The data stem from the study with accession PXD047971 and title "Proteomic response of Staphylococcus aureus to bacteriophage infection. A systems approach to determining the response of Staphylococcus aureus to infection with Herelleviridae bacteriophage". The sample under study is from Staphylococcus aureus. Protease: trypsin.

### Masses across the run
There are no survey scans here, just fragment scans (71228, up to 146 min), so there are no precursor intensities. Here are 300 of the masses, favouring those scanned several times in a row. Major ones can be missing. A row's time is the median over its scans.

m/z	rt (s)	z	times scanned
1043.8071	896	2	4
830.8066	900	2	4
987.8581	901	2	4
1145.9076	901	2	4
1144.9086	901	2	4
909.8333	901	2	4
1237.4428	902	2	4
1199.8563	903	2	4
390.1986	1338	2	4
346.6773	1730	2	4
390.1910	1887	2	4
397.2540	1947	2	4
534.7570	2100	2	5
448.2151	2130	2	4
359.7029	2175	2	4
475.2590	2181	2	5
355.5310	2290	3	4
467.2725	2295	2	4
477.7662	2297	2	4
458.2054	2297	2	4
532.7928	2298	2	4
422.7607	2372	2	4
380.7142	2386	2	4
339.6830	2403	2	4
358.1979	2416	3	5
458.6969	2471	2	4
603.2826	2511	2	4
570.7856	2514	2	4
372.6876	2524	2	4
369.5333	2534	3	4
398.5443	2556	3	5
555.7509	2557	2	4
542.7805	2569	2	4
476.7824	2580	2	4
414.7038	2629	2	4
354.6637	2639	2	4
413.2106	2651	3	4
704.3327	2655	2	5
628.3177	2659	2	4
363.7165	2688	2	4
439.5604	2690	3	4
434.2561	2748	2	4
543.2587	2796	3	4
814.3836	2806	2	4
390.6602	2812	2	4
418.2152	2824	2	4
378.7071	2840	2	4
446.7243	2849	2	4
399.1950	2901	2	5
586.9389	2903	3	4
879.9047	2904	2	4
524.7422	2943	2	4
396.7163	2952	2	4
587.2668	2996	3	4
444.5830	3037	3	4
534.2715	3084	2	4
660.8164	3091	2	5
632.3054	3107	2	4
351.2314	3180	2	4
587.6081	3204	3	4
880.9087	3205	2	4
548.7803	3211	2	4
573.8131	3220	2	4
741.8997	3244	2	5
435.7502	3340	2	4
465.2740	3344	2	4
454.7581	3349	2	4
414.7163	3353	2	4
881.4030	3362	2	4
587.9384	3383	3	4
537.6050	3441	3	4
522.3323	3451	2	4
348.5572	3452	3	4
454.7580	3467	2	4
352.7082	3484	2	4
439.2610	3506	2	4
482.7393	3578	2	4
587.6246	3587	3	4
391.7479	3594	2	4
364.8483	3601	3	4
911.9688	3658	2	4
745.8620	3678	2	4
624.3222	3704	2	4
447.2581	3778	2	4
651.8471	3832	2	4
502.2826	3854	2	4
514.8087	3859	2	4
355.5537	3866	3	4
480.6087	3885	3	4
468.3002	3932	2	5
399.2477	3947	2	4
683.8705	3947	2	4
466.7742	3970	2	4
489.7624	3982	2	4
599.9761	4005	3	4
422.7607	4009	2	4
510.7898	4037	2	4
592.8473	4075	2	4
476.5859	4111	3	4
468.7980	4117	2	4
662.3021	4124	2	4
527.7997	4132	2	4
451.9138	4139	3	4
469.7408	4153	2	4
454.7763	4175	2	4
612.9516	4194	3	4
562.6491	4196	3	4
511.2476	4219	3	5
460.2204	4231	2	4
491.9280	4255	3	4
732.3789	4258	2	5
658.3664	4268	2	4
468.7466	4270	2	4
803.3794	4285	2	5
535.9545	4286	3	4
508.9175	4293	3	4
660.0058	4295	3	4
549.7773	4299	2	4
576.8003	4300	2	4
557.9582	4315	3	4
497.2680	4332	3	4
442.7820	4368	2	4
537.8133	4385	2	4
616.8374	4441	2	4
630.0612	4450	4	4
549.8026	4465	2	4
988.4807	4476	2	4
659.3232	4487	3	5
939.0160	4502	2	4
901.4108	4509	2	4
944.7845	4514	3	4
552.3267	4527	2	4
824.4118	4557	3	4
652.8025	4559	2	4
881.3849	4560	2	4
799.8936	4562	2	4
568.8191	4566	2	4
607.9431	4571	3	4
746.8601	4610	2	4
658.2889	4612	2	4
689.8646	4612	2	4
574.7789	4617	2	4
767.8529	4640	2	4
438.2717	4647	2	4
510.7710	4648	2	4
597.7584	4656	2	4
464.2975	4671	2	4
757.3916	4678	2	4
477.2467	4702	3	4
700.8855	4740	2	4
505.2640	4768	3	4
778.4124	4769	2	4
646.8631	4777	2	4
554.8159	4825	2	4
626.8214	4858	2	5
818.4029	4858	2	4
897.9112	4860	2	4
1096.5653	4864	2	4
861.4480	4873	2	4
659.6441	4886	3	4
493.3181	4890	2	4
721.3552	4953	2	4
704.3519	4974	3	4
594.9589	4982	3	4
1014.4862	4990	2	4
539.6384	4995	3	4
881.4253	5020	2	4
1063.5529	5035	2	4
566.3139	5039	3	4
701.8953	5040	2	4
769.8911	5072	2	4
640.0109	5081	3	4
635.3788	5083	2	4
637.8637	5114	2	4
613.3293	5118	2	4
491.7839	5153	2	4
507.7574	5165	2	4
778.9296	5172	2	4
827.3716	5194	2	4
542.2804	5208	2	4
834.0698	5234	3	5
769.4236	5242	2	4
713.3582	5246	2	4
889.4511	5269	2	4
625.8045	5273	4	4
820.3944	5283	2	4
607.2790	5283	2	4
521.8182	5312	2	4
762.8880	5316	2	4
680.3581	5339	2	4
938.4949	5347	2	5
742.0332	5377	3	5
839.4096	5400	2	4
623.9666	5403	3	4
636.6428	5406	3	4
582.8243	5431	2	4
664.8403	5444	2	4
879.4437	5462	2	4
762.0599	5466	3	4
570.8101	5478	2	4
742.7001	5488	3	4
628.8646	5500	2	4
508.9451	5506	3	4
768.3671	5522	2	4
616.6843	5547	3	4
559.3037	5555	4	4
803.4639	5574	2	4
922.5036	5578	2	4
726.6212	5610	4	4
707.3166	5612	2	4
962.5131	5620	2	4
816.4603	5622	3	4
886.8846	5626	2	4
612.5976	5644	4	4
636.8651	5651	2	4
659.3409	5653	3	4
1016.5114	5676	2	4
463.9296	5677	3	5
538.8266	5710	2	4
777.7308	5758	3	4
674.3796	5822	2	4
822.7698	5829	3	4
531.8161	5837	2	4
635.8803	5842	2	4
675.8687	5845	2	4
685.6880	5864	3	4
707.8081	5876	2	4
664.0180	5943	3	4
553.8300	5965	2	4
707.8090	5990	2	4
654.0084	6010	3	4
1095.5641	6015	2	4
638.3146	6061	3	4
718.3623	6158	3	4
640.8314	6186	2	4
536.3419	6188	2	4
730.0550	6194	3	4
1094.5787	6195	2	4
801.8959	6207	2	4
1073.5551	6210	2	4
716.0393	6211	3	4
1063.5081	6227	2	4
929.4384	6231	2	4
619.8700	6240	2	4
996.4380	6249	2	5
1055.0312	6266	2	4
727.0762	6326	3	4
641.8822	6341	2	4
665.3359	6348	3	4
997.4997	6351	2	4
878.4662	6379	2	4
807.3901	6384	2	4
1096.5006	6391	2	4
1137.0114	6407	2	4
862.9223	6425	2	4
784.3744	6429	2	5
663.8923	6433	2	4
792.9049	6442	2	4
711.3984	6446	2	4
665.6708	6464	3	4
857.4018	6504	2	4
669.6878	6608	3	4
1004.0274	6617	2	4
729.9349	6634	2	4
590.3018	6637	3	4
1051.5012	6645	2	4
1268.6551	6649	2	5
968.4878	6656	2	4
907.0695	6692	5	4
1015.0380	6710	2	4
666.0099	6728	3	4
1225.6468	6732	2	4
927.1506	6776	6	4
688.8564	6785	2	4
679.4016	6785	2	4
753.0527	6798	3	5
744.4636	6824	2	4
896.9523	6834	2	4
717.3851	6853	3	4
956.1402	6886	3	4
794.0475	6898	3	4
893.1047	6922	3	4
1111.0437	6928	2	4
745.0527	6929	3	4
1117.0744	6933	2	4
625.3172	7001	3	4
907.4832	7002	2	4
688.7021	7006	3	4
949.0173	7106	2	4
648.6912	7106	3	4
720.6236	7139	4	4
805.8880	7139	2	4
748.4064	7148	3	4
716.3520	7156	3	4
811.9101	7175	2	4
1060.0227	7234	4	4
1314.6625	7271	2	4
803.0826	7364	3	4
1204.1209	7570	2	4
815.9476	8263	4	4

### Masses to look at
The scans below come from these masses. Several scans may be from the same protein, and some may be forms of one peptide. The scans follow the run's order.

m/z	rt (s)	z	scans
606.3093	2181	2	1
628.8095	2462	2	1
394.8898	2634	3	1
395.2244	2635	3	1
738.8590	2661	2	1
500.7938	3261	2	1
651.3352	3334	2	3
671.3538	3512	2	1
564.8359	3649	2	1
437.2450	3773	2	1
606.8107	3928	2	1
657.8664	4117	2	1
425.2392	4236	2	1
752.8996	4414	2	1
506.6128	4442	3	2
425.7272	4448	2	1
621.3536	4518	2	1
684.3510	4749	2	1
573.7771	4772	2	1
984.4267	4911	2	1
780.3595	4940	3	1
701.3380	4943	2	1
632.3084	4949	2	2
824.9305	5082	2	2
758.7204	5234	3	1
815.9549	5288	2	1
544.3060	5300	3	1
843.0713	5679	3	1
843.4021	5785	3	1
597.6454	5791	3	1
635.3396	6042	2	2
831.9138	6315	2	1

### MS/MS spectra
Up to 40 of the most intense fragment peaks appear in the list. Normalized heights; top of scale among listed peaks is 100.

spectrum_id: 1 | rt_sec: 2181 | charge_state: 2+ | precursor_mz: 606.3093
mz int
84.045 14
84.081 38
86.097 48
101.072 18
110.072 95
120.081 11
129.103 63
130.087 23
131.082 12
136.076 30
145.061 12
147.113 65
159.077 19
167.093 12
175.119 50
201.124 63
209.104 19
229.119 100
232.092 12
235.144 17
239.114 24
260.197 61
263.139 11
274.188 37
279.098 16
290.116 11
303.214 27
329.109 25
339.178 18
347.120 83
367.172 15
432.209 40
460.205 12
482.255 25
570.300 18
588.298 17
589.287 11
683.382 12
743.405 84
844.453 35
Putative peptide: not identified

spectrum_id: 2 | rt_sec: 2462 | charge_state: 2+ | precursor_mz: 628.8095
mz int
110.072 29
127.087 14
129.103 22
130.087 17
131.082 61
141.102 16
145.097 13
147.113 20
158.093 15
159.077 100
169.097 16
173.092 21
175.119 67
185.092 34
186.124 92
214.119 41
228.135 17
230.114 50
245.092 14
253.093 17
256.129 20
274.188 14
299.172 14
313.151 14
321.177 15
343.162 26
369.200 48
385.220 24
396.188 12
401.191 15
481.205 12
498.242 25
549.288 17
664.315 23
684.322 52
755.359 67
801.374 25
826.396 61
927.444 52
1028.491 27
Putative peptide: NVEIHDVESSK
How sure: high
Other possibilities: none found
Protein: Alpha-keto-acid decarboxylase (GZ130_01170, A0ABD6JCX1)
Ions assigned:
110.072 → immonium H
129.103 → y1-H2O
130.087 → y1-NH3
147.113 → y1
186.124 → a2
214.119 → b2
321.177 → y3
343.162 → b3
401.191 → y7²⁺
481.205 → internal-HDVE
549.288 → y5
664.315 → y6
801.374 → y7

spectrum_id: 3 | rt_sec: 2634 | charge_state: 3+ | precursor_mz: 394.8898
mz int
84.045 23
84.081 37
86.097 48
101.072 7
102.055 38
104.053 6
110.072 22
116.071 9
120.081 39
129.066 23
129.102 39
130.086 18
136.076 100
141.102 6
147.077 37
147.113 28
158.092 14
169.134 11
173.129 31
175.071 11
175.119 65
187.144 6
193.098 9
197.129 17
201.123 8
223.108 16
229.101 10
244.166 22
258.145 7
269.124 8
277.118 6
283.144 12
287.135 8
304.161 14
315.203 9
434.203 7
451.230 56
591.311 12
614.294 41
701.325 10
Putative peptide: SKPVVEPMAPK
How sure: medium
Other possibilities: none found
Protein: Iron transporter (GF572_05375, A0A6A8FX88), if the peptide is right
Ions assigned:
84.045 → immonium E-H2O
84.081 → immonium K-NH3
102.055 → immonium E
104.053 → immonium M
129.102 → y1-H2O
130.086 → y1-NH3
147.113 → y1
244.166 → y2
315.203 → y3

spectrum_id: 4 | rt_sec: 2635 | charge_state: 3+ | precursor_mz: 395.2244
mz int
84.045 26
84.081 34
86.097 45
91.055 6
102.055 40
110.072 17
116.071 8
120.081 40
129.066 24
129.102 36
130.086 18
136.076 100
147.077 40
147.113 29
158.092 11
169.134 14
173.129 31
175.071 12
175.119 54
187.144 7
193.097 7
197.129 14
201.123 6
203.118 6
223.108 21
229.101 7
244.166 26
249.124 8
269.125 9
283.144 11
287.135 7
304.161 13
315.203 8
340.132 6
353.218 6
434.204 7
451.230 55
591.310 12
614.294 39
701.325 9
Putative peptide: SKPVVEPMAPK with an M+1 precursor
How sure: medium
Other possibilities: none found
Protein: Iron transporter (GF572_05375, A0A6A8FX88), if the peptide is right
Ions assigned:
84.045 → immonium E-H2O
84.081 → immonium K-NH3
102.055 → immonium E
129.102 → y1-H2O
130.086 → y1-NH3
147.113 → y1
244.166 → y2
315.203 → y3

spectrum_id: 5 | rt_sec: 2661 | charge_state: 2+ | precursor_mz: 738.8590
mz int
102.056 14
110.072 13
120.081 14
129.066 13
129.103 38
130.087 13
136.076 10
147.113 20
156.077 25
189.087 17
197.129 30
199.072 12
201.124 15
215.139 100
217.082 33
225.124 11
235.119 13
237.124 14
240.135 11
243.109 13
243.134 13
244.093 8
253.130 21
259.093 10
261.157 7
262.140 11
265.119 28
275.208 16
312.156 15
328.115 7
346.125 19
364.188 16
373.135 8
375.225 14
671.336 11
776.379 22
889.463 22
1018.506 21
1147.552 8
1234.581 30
Putative peptide: EISEELNEEEKK
How sure: high
Other possibilities: none found
Protein: Iron transporter (GF572_05375, A0A6A8FX88)
Ions assigned:
102.056 → a1
129.103 → y1-H2O
130.087 → y1-NH3
147.113 → y1
189.087 → internal-SE-CO
199.072 → internal-SE-H2O
201.124 → internal-IS
215.139 → a2
217.082 → internal-SE
225.124 → b2-H2O
243.134 → b2
244.093 → internal-NE
259.093 → internal-EE
275.208 → y2
312.156 → b3-H2O
328.115 → internal-SEE-H2O
346.125 → internal-SEE
373.135 → internal-NEE
776.379 → y6
889.463 → y7
1018.506 → y8
1147.552 → y9
1234.581 → y10

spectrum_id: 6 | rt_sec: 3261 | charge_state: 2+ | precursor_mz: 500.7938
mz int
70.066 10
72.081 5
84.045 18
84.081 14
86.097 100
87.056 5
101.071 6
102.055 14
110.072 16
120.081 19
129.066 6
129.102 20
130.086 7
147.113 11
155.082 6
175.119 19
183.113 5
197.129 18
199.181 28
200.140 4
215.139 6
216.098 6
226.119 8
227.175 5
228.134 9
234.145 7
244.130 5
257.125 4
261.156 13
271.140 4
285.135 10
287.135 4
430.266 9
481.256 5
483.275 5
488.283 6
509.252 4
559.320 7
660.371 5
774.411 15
Putative peptide: LINTAIAER
How sure: high
Other possibilities: none found
Protein: Alpha-keto-acid decarboxylase (GZ130_01170, A0ABD6JCX1)
Ions assigned:
84.045 → immonium E-H2O
86.097 → immonium L/I
87.056 → immonium N
102.055 → immonium E
175.119 → y1
199.181 → a2
200.140 → internal-IN-CO
216.098 → internal-NT
227.175 → b2
228.134 → internal-IN
287.135 → y2-NH3
488.283 → y4
559.320 → y5
660.371 → y6
774.411 → y7

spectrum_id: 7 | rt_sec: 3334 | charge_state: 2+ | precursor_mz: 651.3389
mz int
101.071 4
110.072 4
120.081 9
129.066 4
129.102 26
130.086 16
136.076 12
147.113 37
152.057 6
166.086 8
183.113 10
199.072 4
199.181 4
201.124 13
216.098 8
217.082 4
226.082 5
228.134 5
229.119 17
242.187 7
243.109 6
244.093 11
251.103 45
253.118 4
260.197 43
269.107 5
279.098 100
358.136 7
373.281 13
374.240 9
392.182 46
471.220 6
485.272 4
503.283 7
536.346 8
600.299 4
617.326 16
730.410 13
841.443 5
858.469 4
Putative peptide: LDTNQLNENIK
How sure: high
Other possibilities: none found
Protein: Uncharacterized protein (D7S40_00685, A0A641A9C0)
Ions assigned:
101.071 → immonium Q
129.102 → y1-H2O
130.086 → y1-NH3
147.113 → y1
201.124 → a2
229.119 → b2
242.187 → y2-H2O
260.197 → y2
358.136 → internal-NEN
374.240 → y3
471.220 → internal-LNEN
485.272 → y4-H2O
503.283 → y4
600.299 → y5-NH3
617.326 → y5
730.410 → y6
841.443 → y7-NH3
858.469 → y7

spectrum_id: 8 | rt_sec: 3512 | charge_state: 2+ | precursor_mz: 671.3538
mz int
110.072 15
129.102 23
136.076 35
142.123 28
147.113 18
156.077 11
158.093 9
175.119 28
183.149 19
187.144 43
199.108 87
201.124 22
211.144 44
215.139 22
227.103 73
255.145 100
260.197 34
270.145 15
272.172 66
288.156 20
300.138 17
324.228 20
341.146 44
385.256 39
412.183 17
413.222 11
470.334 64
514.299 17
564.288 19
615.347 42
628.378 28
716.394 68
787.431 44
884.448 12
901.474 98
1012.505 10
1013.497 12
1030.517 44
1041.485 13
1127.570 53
Putative peptide: ITPENATTEIPR
How sure: high
Other possibilities: none found
Protein: Alpha-keto-acid decarboxylase (GZ130_01170, A0ABD6JCX1)
Ions assigned:
158.093 → y1-NH3
175.119 → y1
183.149 → internal-IP-CO
187.144 → a2
199.108 → internal-TP
211.144 → internal-IP
215.139 → b2
227.103 → internal-PE
255.145 → y2-NH3
272.172 → y2
341.146 → internal-PEN
385.256 → y3
412.183 → internal-PENA
514.299 → y4
564.288 → y10²⁺
615.347 → y5
716.394 → y6
787.431 → y7
884.448 → y8-NH3
901.474 → y8
1012.505 → y9-H2O
1013.497 → y9-NH3
1030.517 → y9
1127.570 → y10

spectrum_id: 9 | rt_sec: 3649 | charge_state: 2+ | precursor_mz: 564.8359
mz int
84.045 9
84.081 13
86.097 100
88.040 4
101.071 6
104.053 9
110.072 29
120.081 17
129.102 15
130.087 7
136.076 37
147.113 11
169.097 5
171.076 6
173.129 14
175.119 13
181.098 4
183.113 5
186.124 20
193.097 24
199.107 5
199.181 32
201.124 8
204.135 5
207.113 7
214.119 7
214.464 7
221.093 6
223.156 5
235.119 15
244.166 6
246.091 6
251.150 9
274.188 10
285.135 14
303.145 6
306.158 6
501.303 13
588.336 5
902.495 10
Putative peptide: IIGGSLSPTVGK
How sure: fairly high
Other possibilities: none found
Protein: Teichoic acids export ATP-binding protein TagH (tagH, Q9LC44)
Ions assigned:
84.081 → immonium K-NH3
86.097 → immonium L/I
129.102 → y1-H2O
130.087 → y1-NH3
147.113 → y1
186.124 → y2-H2O
199.181 → a2
204.135 → y2
501.303 → y5
588.336 → y6
902.495 → y10

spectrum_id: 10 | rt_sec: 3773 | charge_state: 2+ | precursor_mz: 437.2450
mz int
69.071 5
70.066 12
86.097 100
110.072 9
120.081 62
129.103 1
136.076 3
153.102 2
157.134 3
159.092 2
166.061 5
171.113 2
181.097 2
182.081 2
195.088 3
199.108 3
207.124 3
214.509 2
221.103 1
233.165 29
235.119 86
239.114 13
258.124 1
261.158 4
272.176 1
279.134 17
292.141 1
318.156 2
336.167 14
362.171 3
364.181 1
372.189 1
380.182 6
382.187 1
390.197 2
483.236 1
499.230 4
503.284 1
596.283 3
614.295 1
Putative peptide: IAWIEGGK
How sure: fairly high
Other possibilities: none found
Protein: Teichoic acids export ATP-binding protein TagH (tagH, Q9LC44)
Ions assigned:
86.097 → immonium L/I
129.103 → y1-H2O
157.134 → a2
159.092 → immonium W
261.158 → y3
372.189 → y4-H2O
390.197 → y4
503.284 → y5

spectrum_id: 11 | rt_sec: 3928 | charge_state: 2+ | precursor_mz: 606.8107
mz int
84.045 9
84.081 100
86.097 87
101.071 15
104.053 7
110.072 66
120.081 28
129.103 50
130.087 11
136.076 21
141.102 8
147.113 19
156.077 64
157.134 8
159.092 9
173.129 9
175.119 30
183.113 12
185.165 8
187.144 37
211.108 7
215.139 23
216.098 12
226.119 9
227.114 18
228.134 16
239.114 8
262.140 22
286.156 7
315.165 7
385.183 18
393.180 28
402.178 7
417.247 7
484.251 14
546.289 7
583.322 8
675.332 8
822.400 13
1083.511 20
Putative peptide: KGGFFEEIER with an M+1 precursor
How sure: fairly high
Other possibilities: none found
Protein: Iron transporter (GF572_05375, A0A6A8FX88)
Ions assigned:
84.045 → immonium E-H2O
84.081 → immonium K-NH3
86.097 → immonium L/I
120.081 → immonium F
175.119 → y1
226.119 → b3-NH3
417.247 → y3
546.289 → y4
675.332 → y5
822.400 → y6
1083.511 → y9

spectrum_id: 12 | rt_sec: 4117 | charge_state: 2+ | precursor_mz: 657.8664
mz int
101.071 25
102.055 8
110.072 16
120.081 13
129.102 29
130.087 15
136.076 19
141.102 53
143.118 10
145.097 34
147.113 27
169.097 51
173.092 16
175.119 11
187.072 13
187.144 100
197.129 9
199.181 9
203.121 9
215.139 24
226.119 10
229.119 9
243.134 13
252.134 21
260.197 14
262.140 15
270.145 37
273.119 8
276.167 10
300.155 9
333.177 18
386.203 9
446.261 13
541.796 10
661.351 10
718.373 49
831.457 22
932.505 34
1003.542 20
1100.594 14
Putative peptide: TLPATLGSQLADK
How sure: high
Other possibilities: none found
Protein: Alpha-keto-acid decarboxylase (GZ130_01170, A0ABD6JCX1)
Ions assigned:
101.071 → immonium Q
129.102 → y1-H2O
130.087 → y1-NH3
141.102 → internal-PA-CO
145.097 → internal-AT-CO
147.113 → y1
169.097 → internal-PA
173.092 → internal-AT
187.072 → internal-AD
187.144 → a2
197.129 → b2-H2O
215.139 → b2
252.134 → internal-PAT-H2O
262.140 → y2
270.145 → internal-PAT
273.119 → internal-GSQ
300.155 → internal-LAD
333.177 → y3
386.203 → internal-LGSQ
446.261 → y4
541.796 → y11-H2O²⁺
661.351 → y6
718.373 → y7
831.457 → y8
932.505 → y9
1003.542 → y10
1100.594 → y11

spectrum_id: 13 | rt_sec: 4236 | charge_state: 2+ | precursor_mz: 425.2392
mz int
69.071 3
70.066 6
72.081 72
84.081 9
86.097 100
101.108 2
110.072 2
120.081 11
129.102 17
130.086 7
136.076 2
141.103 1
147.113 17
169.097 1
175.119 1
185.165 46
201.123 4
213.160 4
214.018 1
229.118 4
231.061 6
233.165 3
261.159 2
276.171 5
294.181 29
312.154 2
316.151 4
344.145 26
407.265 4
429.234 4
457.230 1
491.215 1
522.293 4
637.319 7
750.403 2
Putative peptide: VIDDIFK
How sure: high
Other possibilities: none found
Protein: Uncharacterized protein (D7S40_00685, A0A641A9C0)
Ions assigned:
72.081 → immonium V
84.081 → immonium K-NH3
86.097 → immonium L/I
101.108 → immonium K
120.081 → immonium F
129.102 → y1-H2O
130.086 → y1-NH3
147.113 → y1
185.165 → a2
201.123 → internal-ID-CO
213.160 → b2
229.118 → internal-ID
231.061 → internal-DD
233.165 → internal-IF-CO
261.159 → internal-IF
276.171 → y2-H2O
294.181 → y2
344.145 → internal-IDD
407.265 → y3
457.230 → internal-IDDI
491.215 → internal-DDIF
522.293 → y4
637.319 → y5
750.403 → y6

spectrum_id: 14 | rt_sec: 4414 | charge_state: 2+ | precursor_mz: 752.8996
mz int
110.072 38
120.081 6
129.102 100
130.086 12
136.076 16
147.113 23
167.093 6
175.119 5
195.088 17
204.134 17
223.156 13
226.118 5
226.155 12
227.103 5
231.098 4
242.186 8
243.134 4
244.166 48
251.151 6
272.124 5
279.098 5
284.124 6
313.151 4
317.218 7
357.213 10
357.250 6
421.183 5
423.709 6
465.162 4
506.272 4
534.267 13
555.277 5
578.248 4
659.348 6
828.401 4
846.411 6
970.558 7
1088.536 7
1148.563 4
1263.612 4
Putative peptide: LKDYGELDDVLPK
How sure: fairly high
Other possibilities: none found
Protein: Teichoic acids export ATP-binding protein TagH (tagH, Q9LC44)
Ions assigned:
129.102 → y1-H2O
130.086 → y1-NH3
136.076 → immonium Y
147.113 → y1
226.155 → y2-H2O
242.186 → b2
244.166 → y2
357.213 → b3
357.250 → y3
465.162 → internal-DYGE
1263.612 → y11

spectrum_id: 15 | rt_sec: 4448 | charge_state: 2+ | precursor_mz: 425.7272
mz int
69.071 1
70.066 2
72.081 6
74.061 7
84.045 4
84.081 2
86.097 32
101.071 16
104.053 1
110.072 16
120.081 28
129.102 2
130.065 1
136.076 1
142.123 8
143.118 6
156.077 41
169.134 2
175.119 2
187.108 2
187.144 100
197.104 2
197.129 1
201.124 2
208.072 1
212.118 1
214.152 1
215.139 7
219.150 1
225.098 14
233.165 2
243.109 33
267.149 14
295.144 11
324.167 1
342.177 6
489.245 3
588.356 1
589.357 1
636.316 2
Putative peptide: TIFFVSH
How sure: high
Other possibilities: none found
Protein: Teichoic acids export ATP-binding protein TagH (tagH, Q9LC44)
Ions assigned:
72.081 → immonium V
74.061 → a1
86.097 → immonium L/I
110.072 → immonium H
120.081 → immonium F
156.077 → y1
187.108 → internal-VS
187.144 → a2
197.129 → b2-H2O
215.139 → b2
225.098 → y2-H2O
243.109 → y2
267.149 → internal-FF-CO
295.144 → internal-FF
324.167 → y3-H2O
342.177 → y3
489.245 → y4
636.316 → y5

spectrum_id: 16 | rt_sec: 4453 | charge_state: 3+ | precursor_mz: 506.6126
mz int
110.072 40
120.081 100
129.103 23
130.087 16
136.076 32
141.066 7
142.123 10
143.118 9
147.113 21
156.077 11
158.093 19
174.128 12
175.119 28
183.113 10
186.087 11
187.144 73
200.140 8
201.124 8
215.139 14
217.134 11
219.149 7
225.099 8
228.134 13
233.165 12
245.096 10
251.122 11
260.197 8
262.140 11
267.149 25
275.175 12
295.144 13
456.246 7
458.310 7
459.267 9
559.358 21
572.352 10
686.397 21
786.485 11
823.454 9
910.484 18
Compared with scan 15, this peptide measures about 667.38 Da heavier. The peaks in common include that scan's b2. Shifted by that mass: that scan's y1 to 823.454 (y7 here), y2 to 910.484 (y8 here).
Putative peptide: TIFFVSHNLGQVR
How sure: high
Other possibilities: none found
Protein: Teichoic acids export ATP-binding protein TagH (tagH, Q9LC44)
Ions assigned:
110.072 → immonium H
120.081 → immonium F
158.093 → y1-NH3
175.119 → y1
186.087 → internal-GQ
187.144 → a2
200.140 → internal-NL-CO
215.139 → b2
225.099 → internal-SH
228.134 → internal-NL
267.149 → internal-FF-CO
295.144 → internal-FF
459.267 → y4
572.352 → y5
686.397 → y6
823.454 → y7
910.484 → y8

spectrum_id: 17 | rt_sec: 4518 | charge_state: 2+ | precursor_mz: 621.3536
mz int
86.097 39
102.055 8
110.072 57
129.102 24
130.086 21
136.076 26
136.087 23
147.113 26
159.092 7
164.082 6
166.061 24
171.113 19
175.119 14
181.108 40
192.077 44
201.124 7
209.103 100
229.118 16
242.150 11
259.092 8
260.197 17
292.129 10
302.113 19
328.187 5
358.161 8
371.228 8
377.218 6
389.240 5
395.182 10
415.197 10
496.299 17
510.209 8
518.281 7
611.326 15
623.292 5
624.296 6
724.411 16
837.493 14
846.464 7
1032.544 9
Putative peptide: IGAYLIDAIHR
How sure: high
Other possibilities: none found
Protein: Alpha-keto-acid decarboxylase (GZ130_01170, A0ABD6JCX1)
Ions assigned:
86.097 → immonium L/I
110.072 → immonium H
136.076 → immonium Y
171.113 → b2
175.119 → y1
242.150 → b3
292.129 → internal-GAY
496.299 → y4
611.326 → y5
724.411 → y6
837.493 → y7
Apparently also in the isolation window: AHWDIVEELK, 2+, precursor 620.32. Ions: y1 147.113, b2 209.103, y2 260.197, y3 389.240, b3 395.182, b4 510.209, y4 518.281, b5 623.292

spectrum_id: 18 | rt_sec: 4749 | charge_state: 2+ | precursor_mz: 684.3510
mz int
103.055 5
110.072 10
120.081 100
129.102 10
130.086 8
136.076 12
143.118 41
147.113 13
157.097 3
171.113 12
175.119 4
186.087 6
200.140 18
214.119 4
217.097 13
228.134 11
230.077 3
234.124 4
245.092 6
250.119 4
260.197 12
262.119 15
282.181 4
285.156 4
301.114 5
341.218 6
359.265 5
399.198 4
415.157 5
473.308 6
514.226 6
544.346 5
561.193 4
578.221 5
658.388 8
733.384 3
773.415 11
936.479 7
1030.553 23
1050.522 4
Putative peptide: GIFNYDNANVLK
How sure: high
Other possibilities: none found
Protein: Uncharacterized protein (D7S40_00685, A0A641A9C0)
Ions assigned:
120.081 → immonium F
129.102 → y1-H2O
130.086 → y1-NH3
136.076 → immonium Y
143.118 → a2
147.113 → y1
171.113 → b2
186.087 → internal-NA
214.119 → internal-NV
230.077 → internal-DN
234.124 → internal-FN-CO
260.197 → y2
262.119 → internal-FN
285.156 → internal-ANV
301.114 → internal-DNA
359.265 → y3
399.198 → internal-NANV
415.157 → internal-DNAN
473.308 → y4
544.346 → y5
658.388 → y6
773.415 → y7
936.479 → y8
1050.522 → y9

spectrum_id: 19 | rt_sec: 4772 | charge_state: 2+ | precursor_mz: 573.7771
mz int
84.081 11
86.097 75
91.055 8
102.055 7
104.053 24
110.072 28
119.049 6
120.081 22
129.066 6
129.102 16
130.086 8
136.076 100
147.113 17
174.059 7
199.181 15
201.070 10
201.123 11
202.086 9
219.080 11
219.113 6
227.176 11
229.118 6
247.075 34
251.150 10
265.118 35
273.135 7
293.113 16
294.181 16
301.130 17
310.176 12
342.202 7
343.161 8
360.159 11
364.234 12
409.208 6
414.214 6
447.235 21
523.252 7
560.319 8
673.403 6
Putative peptide: YEAFLNDFK
How sure: high
Other possibilities: none found
Protein: Teichoic acids export ATP-binding protein TagH (tagH, Q9LC44)
Ions assigned:
84.081 → immonium K-NH3
86.097 → immonium L/I
102.055 → immonium E
120.081 → immonium F
129.102 → y1-H2O
130.086 → y1-NH3
136.076 → immonium Y
147.113 → y1
219.113 → internal-AF
265.118 → a2
293.113 → b2
294.181 → y2
343.161 → internal-LND
409.208 → y3
523.252 → y4

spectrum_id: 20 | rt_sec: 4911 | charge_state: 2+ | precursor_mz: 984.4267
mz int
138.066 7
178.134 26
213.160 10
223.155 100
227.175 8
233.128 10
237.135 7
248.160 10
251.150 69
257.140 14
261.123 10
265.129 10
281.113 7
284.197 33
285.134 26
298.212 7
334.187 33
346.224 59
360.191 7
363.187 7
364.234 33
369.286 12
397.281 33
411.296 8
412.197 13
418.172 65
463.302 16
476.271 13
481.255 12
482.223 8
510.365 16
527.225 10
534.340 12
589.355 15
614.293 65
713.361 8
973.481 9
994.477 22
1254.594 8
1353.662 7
Putative peptide: GAFNEENPYYMGIYDGK
How sure: low
Other possibilities: none found
Protein: a variant or close relative of Alpha-keto-acid decarboxylase (GZ130_01170, A0ABD6JCX1), if the peptide is right
Ions assigned:
482.223 → y4

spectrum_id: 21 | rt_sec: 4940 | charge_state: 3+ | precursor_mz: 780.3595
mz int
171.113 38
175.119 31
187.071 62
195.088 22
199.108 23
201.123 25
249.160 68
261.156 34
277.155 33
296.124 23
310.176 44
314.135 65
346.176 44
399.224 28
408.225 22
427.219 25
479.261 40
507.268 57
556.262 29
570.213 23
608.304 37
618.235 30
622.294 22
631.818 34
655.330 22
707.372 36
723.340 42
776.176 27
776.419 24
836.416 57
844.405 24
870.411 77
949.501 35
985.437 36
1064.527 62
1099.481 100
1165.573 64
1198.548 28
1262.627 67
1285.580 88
Putative peptide: LIHGMYEPYNEIHMWDYK
How sure: low
Other possibilities: none found
Protein: Alpha-keto-acid decarboxylase (GZ130_01170, A0ABD6JCX1), if the peptide is right
Ions assigned:
310.176 → y2
844.405 → b7

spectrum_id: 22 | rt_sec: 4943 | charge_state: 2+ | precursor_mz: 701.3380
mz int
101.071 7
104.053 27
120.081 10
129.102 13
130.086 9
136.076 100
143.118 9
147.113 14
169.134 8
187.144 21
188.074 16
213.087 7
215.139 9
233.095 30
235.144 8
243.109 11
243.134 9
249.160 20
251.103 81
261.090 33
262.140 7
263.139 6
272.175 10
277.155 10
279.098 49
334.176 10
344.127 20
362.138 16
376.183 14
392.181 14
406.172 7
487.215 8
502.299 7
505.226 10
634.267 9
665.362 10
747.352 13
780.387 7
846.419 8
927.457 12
Putative peptide: METIFDYNQIK
How sure: high
Other possibilities: none found
Protein: 3-hydroxyacyl-[acyl-carrier-protein] dehydratase FabZ (fabZ, P64107)
Ions assigned:
101.071 → immonium Q
104.053 → immonium M
120.081 → immonium F
129.102 → y1-H2O
130.086 → y1-NH3
136.076 → immonium Y
147.113 → y1
187.144 → internal-TI-CO
215.139 → internal-TI
233.095 → a2
243.109 → internal-NQ
261.090 → b2
344.127 → b3-H2O
362.138 → b3
406.172 → internal-YNQ
502.299 → y4
665.362 → y5
780.387 → y6
927.457 → y7
Apparently also in the isolation window: DYLYVLEENDK, 2+, precursor 700.83. Ions: y2 262.140, b2 279.098, y3 376.183, b3 392.181, y4 505.226, y5 634.267, y6 747.352, y7 846.419

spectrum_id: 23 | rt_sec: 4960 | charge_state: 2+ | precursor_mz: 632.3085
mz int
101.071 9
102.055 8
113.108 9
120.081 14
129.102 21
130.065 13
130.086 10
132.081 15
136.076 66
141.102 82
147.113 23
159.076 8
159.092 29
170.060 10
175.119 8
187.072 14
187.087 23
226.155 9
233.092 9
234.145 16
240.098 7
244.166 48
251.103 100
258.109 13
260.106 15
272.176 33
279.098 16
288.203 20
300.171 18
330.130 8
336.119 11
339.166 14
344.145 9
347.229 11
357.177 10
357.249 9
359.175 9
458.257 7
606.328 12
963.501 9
Compared with scan 14, the neutral mass is about 241.18 Da lighter. Recurring here: scan 14's y1, y2 and y3.
Putative peptide: DYGELDDVLPK
How sure: high
Other possibilities: none found
Protein: Teichoic acids export ATP-binding protein TagH (tagH, Q9LC44)
Ions assigned:
102.055 → immonium E
129.102 → y1-H2O
130.086 → y1-NH3
136.076 → immonium Y
147.113 → y1
226.155 → y2-H2O
244.166 → y2
251.103 → a2
279.098 → b2
330.130 → internal-DDV
336.119 → b3
344.145 → internal-LDD
357.249 → y3

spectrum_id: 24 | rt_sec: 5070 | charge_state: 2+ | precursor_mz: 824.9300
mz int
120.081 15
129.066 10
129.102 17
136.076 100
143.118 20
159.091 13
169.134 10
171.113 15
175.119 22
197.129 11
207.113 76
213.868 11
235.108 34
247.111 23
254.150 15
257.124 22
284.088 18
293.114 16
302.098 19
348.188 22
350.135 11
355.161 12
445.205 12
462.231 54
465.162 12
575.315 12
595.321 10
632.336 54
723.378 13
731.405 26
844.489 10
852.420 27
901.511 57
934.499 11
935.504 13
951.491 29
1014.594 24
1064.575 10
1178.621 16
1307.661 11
Putative peptide: AYEGDVIGLVGINGSGK
How sure: high
Other possibilities: none found
Protein: Teichoic acids export ATP-binding protein TagH (tagH, Q9LC44)
Ions assigned:
129.102 → y1-H2O
136.076 → immonium Y
143.118 → internal-IG-CO
171.113 → internal-IG
207.113 → a2
235.108 → b2
284.088 → internal-EGD-H2O
293.114 → internal-YE
302.098 → internal-EGD
348.188 → y4
350.135 → internal-YEG
445.205 → y5-NH3
462.231 → y5
465.162 → internal-YEGD
575.315 → y6
632.336 → y7
731.405 → y8
844.489 → y9
901.511 → y10
1014.594 → y11

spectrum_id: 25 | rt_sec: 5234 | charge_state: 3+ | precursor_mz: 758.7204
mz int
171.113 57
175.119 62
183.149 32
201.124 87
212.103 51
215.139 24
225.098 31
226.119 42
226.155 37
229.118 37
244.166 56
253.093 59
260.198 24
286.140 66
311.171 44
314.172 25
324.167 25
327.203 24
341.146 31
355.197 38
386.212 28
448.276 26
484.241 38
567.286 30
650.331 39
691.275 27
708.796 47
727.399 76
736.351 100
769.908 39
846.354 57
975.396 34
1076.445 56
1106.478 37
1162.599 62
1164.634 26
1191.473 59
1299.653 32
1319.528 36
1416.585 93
Putative peptide: KYDDTLPPLFDELPKEEPK
How sure: low
Other possibilities: none found
Protein: Iron transporter (GF572_05375, A0A6A8FX88), if the peptide is right
Ions assigned:
226.155 → y2-H2O
244.166 → y2
355.197 → y3-H2O
484.241 → y4-H2O
727.399 → y6
736.351 → b6
769.908 → y13²⁺

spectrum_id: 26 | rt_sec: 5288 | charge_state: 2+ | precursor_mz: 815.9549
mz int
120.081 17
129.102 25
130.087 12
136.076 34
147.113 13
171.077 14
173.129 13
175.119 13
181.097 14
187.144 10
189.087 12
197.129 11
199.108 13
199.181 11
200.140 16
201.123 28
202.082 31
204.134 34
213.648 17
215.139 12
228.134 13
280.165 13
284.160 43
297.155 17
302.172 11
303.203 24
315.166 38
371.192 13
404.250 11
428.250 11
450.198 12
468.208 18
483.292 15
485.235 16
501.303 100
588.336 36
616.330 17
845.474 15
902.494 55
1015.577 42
Against scan 9, the neutral mass is about 502.24 Da heavier. Shared peaks include that scan's y1, y2, y5, y6 and y10.
Putative peptide: STLSNIIGGSLSPTVGK
How sure: high
Other possibilities: none found
Protein: Teichoic acids export ATP-binding protein TagH (tagH, Q9LC44)
Ions assigned:
129.102 → y1-H2O
130.087 → y1-NH3
147.113 → y1
171.077 → b2-H2O
173.129 → internal-LS-CO
181.097 → internal-PT-H2O
187.144 → internal-TL-CO
189.087 → b2
197.129 → internal-TL-H2O
199.108 → internal-PT
200.140 → internal-NI-CO
201.123 → internal-LS
202.082 → internal-SN
204.134 → y2
215.139 → internal-TL
228.134 → internal-NI
284.160 → b3-H2O
297.155 → internal-LSN-H2O
302.172 → b3
303.203 → y3
315.166 → internal-LSN
371.192 → b4-H2O
404.250 → y4
428.250 → internal-LSNI
483.292 → y5-H2O
485.235 → b5-H2O
501.303 → y5
588.336 → y6
616.330 → b6
845.474 → y9
902.494 → y10
1015.577 → y11

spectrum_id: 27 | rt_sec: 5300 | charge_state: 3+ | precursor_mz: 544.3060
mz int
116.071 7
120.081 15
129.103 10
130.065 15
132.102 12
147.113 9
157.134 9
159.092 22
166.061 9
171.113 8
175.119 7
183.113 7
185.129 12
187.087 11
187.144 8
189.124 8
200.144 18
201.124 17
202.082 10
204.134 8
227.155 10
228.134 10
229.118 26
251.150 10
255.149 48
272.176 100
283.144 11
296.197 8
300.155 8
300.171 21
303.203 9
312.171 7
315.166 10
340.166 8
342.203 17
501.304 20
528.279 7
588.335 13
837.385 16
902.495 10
The same neutral mass as scan 26, in a different charge state and at about the same time. Shared peaks include scan 26's y1, y2, y3, y5, y6 and y10.
Putative peptide: STLSNIIGGSLSPTVGK
How sure: fairly high
Other possibilities: none found
Protein: Teichoic acids export ATP-binding protein TagH (tagH, Q9LC44)
Ions assigned:
129.103 → y1-H2O
147.113 → y1
204.134 → y2
303.203 → y3
501.304 → y5
588.335 → y6
902.495 → y10

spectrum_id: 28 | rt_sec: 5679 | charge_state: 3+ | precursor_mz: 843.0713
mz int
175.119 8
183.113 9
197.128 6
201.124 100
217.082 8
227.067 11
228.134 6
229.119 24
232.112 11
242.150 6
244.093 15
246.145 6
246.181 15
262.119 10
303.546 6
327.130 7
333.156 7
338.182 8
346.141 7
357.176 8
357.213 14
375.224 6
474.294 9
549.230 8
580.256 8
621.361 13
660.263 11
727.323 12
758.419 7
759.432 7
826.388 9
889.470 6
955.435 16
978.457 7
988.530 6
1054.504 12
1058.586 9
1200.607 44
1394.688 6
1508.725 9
Putative peptide: DLQDTFN(deam)AINGHPDVMHFVEVK
How sure: very low
Other possibilities: DLQDTFNAIN(deam)GHPDVMHFVEVK (very low); DLQDTFNAINGHPDVMHFVEVK with an M+1 precursor (very low)
Protein: Alpha-keto-acid decarboxylase (GZ130_01170, A0ABD6JCX1)
Ions assigned (first sequence):
201.124 → a2
217.082 → internal-DT
228.134 → internal-IN
229.119 → b2
242.150 → internal-LQ
244.093 → internal-QD
246.181 → y2
346.141 → internal-DVM
357.176 → b3
357.213 → y3-H2O
375.224 → y3
474.294 → y4
580.256 → internal-PDVMH
621.361 → y5
727.323 → internal-PDVMHF
758.419 → y6
889.470 → y7
988.530 → y8
1200.607 → y10
1394.688 → y12
1508.725 → y13

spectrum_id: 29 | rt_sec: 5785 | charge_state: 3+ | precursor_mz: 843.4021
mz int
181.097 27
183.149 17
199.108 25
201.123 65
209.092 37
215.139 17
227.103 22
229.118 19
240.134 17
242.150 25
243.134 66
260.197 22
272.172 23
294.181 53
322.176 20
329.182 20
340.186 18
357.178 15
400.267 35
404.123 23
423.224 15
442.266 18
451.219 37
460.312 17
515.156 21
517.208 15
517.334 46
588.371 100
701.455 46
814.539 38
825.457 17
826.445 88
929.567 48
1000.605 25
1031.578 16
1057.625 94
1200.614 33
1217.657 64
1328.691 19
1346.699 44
Putative peptide: DLQDTFNAIN(deam)GHPDVMHFVEVK with an M+1 precursor
How sure: very low
Other possibilities: DLQDTFN(deam)AINGHPDVMHFVEVK with an M+1 precursor (very low)
Protein: Alpha-keto-acid decarboxylase (GZ130_01170, A0ABD6JCX1), if the peptide is right
Ions assigned (first sequence):
201.123 → a2
229.118 → b2
329.182 → a3
357.178 → b3
1200.614 → y10

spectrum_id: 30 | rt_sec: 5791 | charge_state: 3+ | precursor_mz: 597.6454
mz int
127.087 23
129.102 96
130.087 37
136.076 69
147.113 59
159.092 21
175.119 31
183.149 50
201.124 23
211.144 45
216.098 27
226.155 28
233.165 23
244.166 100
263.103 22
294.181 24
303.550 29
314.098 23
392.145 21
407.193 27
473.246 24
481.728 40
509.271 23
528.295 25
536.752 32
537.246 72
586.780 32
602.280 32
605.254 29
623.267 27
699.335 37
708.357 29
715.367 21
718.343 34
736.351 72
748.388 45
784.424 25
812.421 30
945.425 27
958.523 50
Putative peptide: KYDDTLPPLFDELPK
How sure: high
Other possibilities: none found
Protein: Iron transporter (GF572_05375, A0A6A8FX88)
Ions assigned:
129.102 → y1-H2O
130.087 → y1-NH3
136.076 → immonium Y
147.113 → y1
226.155 → y2-H2O
244.166 → y2
392.145 → internal-FDE
407.193 → b3
528.295 → y9²⁺
602.280 → internal-PLFDE
605.254 → b5-H2O
623.267 → b5
699.335 → internal-PPLFDE
708.357 → a6
715.367 → internal-PLFDEL
718.343 → b6-H2O
736.351 → b6
748.388 → y6
958.523 → y8

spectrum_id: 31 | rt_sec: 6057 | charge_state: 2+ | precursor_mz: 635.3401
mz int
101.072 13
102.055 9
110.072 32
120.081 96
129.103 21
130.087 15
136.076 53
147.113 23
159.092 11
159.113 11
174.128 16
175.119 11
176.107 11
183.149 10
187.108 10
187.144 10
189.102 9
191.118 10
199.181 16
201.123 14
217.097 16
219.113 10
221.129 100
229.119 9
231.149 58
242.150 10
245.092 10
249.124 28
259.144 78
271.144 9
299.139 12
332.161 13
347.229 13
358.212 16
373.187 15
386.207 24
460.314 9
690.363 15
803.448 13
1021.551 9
Putative peptide: TFFALDDISLK
How sure: high
Other possibilities: none found
Protein: Teichoic acids export ATP-binding protein TagH (tagH, Q9LC44)
Ions assigned:
120.081 → immonium F
129.103 → y1-H2O
130.087 → y1-NH3
147.113 → y1
221.129 → a2
249.124 → b2
347.229 → y3
460.314 → y4
690.363 → y6
803.448 → y7
1021.551 → y9

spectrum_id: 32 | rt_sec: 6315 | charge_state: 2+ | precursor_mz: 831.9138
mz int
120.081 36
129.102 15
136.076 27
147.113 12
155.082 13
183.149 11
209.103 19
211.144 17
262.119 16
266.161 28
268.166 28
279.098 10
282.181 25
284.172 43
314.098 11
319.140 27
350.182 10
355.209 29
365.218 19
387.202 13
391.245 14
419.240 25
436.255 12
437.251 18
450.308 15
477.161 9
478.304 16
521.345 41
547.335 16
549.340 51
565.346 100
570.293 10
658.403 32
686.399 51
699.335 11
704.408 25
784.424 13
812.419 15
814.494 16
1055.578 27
Putative peptide: YDDTLPPLFDELPK
How sure: low
Other possibilities: none found
Protein: Iron transporter (GF572_05375, A0A6A8FX88), if the peptide is right
Ions assigned:
120.081 → immonium F
129.102 → y1-H2O
136.076 → immonium Y
147.113 → y1
279.098 → b2
477.161 → b4-H2O
1055.578 → y9

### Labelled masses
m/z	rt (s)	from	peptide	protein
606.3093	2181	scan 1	unknown	-
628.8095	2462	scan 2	NVEIHDVESSK	Alpha-keto-acid decarboxylase (A0ABD6JCX1)
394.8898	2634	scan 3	SKPVVEPMAPK (uncertain)	Iron transporter (A0A6A8FX88), if the peptide is right
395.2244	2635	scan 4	SKPVVEPMAPK with an M+1 precursor (uncertain)	Iron transporter (A0A6A8FX88), if the peptide is right
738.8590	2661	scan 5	EISEELNEEEKK	Iron transporter (A0A6A8FX88)
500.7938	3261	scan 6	LINTAIAER	Alpha-keto-acid decarboxylase (A0ABD6JCX1)
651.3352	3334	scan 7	LDTNQLNENIK	Uncharacterized protein (A0A641A9C0)
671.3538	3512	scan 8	ITPENATTEIPR	Alpha-keto-acid decarboxylase (A0ABD6JCX1)
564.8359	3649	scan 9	IIGGSLSPTVGK	tagH
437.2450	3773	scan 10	IAWIEGGK	tagH
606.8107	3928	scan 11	KGGFFEEIER with an M+1 precursor	Iron transporter (A0A6A8FX88)
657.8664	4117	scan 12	TLPATLGSQLADK	Alpha-keto-acid decarboxylase (A0ABD6JCX1)
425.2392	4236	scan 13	VIDDIFK	Uncharacterized protein (A0A641A9C0)
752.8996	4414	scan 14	LKDYGELDDVLPK	tagH
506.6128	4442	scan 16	TIFFVSHNLGQVR	tagH
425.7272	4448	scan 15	TIFFVSH	tagH
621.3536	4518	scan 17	IGAYLIDAIHR	Alpha-keto-acid decarboxylase (A0ABD6JCX1)
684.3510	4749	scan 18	GIFNYDNANVLK	Uncharacterized protein (A0A641A9C0)
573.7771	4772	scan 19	YEAFLNDFK	tagH
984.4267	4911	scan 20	GAFNEENPYYMGIYDGK (uncertain)	a variant or close relative of Alpha-keto-acid decarboxylase (A0ABD6JCX1), if the peptide is right
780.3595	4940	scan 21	LIHGMYEPYNEIHMWDYK (uncertain)	Alpha-keto-acid decarboxylase (A0ABD6JCX1), if the peptide is right
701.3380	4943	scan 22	METIFDYNQIK	fabZ
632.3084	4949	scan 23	DYGELDDVLPK	tagH
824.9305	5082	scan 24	AYEGDVIGLVGINGSGK	tagH
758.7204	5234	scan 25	KYDDTLPPLFDELPKEEPK (uncertain)	Iron transporter (A0A6A8FX88), if the peptide is right
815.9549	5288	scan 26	STLSNIIGGSLSPTVGK	tagH
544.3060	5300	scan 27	STLSNIIGGSLSPTVGK	tagH
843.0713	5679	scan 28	DLQDTFN(deam)AINGHPDVMHFVEVK (uncertain)	Alpha-keto-acid decarboxylase (A0ABD6JCX1)
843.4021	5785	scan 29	DLQDTFNAIN(deam)GHPDVMHFVEVK with an M+1 precursor (only a guess)	Alpha-keto-acid decarboxylase (A0ABD6JCX1), if the peptide is right
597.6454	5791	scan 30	KYDDTLPPLFDELPK	Iron transporter (A0A6A8FX88)
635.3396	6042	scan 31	TFFALDDISLK	tagH
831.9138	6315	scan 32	YDDTLPPLFDELPK (uncertain)	Iron transporter (A0A6A8FX88), if the peptide is right

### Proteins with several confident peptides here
- Scans 2, 6, 8, 12, 17 and 28: 6 peptides of Alpha-keto-acid decarboxylase (GZ130_01170, A0ABD6JCX1). These scans cover residues 5-15, 138-158, 408-420 and 492-524 of its 546 residues. Scans 20, 21 and 29 may belong here too.
- Scans 5, 11 and 30: 3 peptides of Iron transporter (GF572_05375, A0A6A8FX88). These scans cover residues 45-54, 58-69 and 74-88 of its 232 residues. Scans 3, 4, 25 and 32 may belong here too.
- Scans 7, 13 and 18: 3 peptides of Uncharacterized protein (D7S40_00685, A0A641A9C0). These scans cover residues 4-33 of its 95 residues.
- Scans 9, 10, 14, 15, 16, 19, 23, 24, 26, 27 and 31: 10 peptides of Teichoic acids export ATP-binding protein TagH (tagH, Q9LC44). These scans cover residues 36-80, 195-207 and 213-242 of its 264 residues.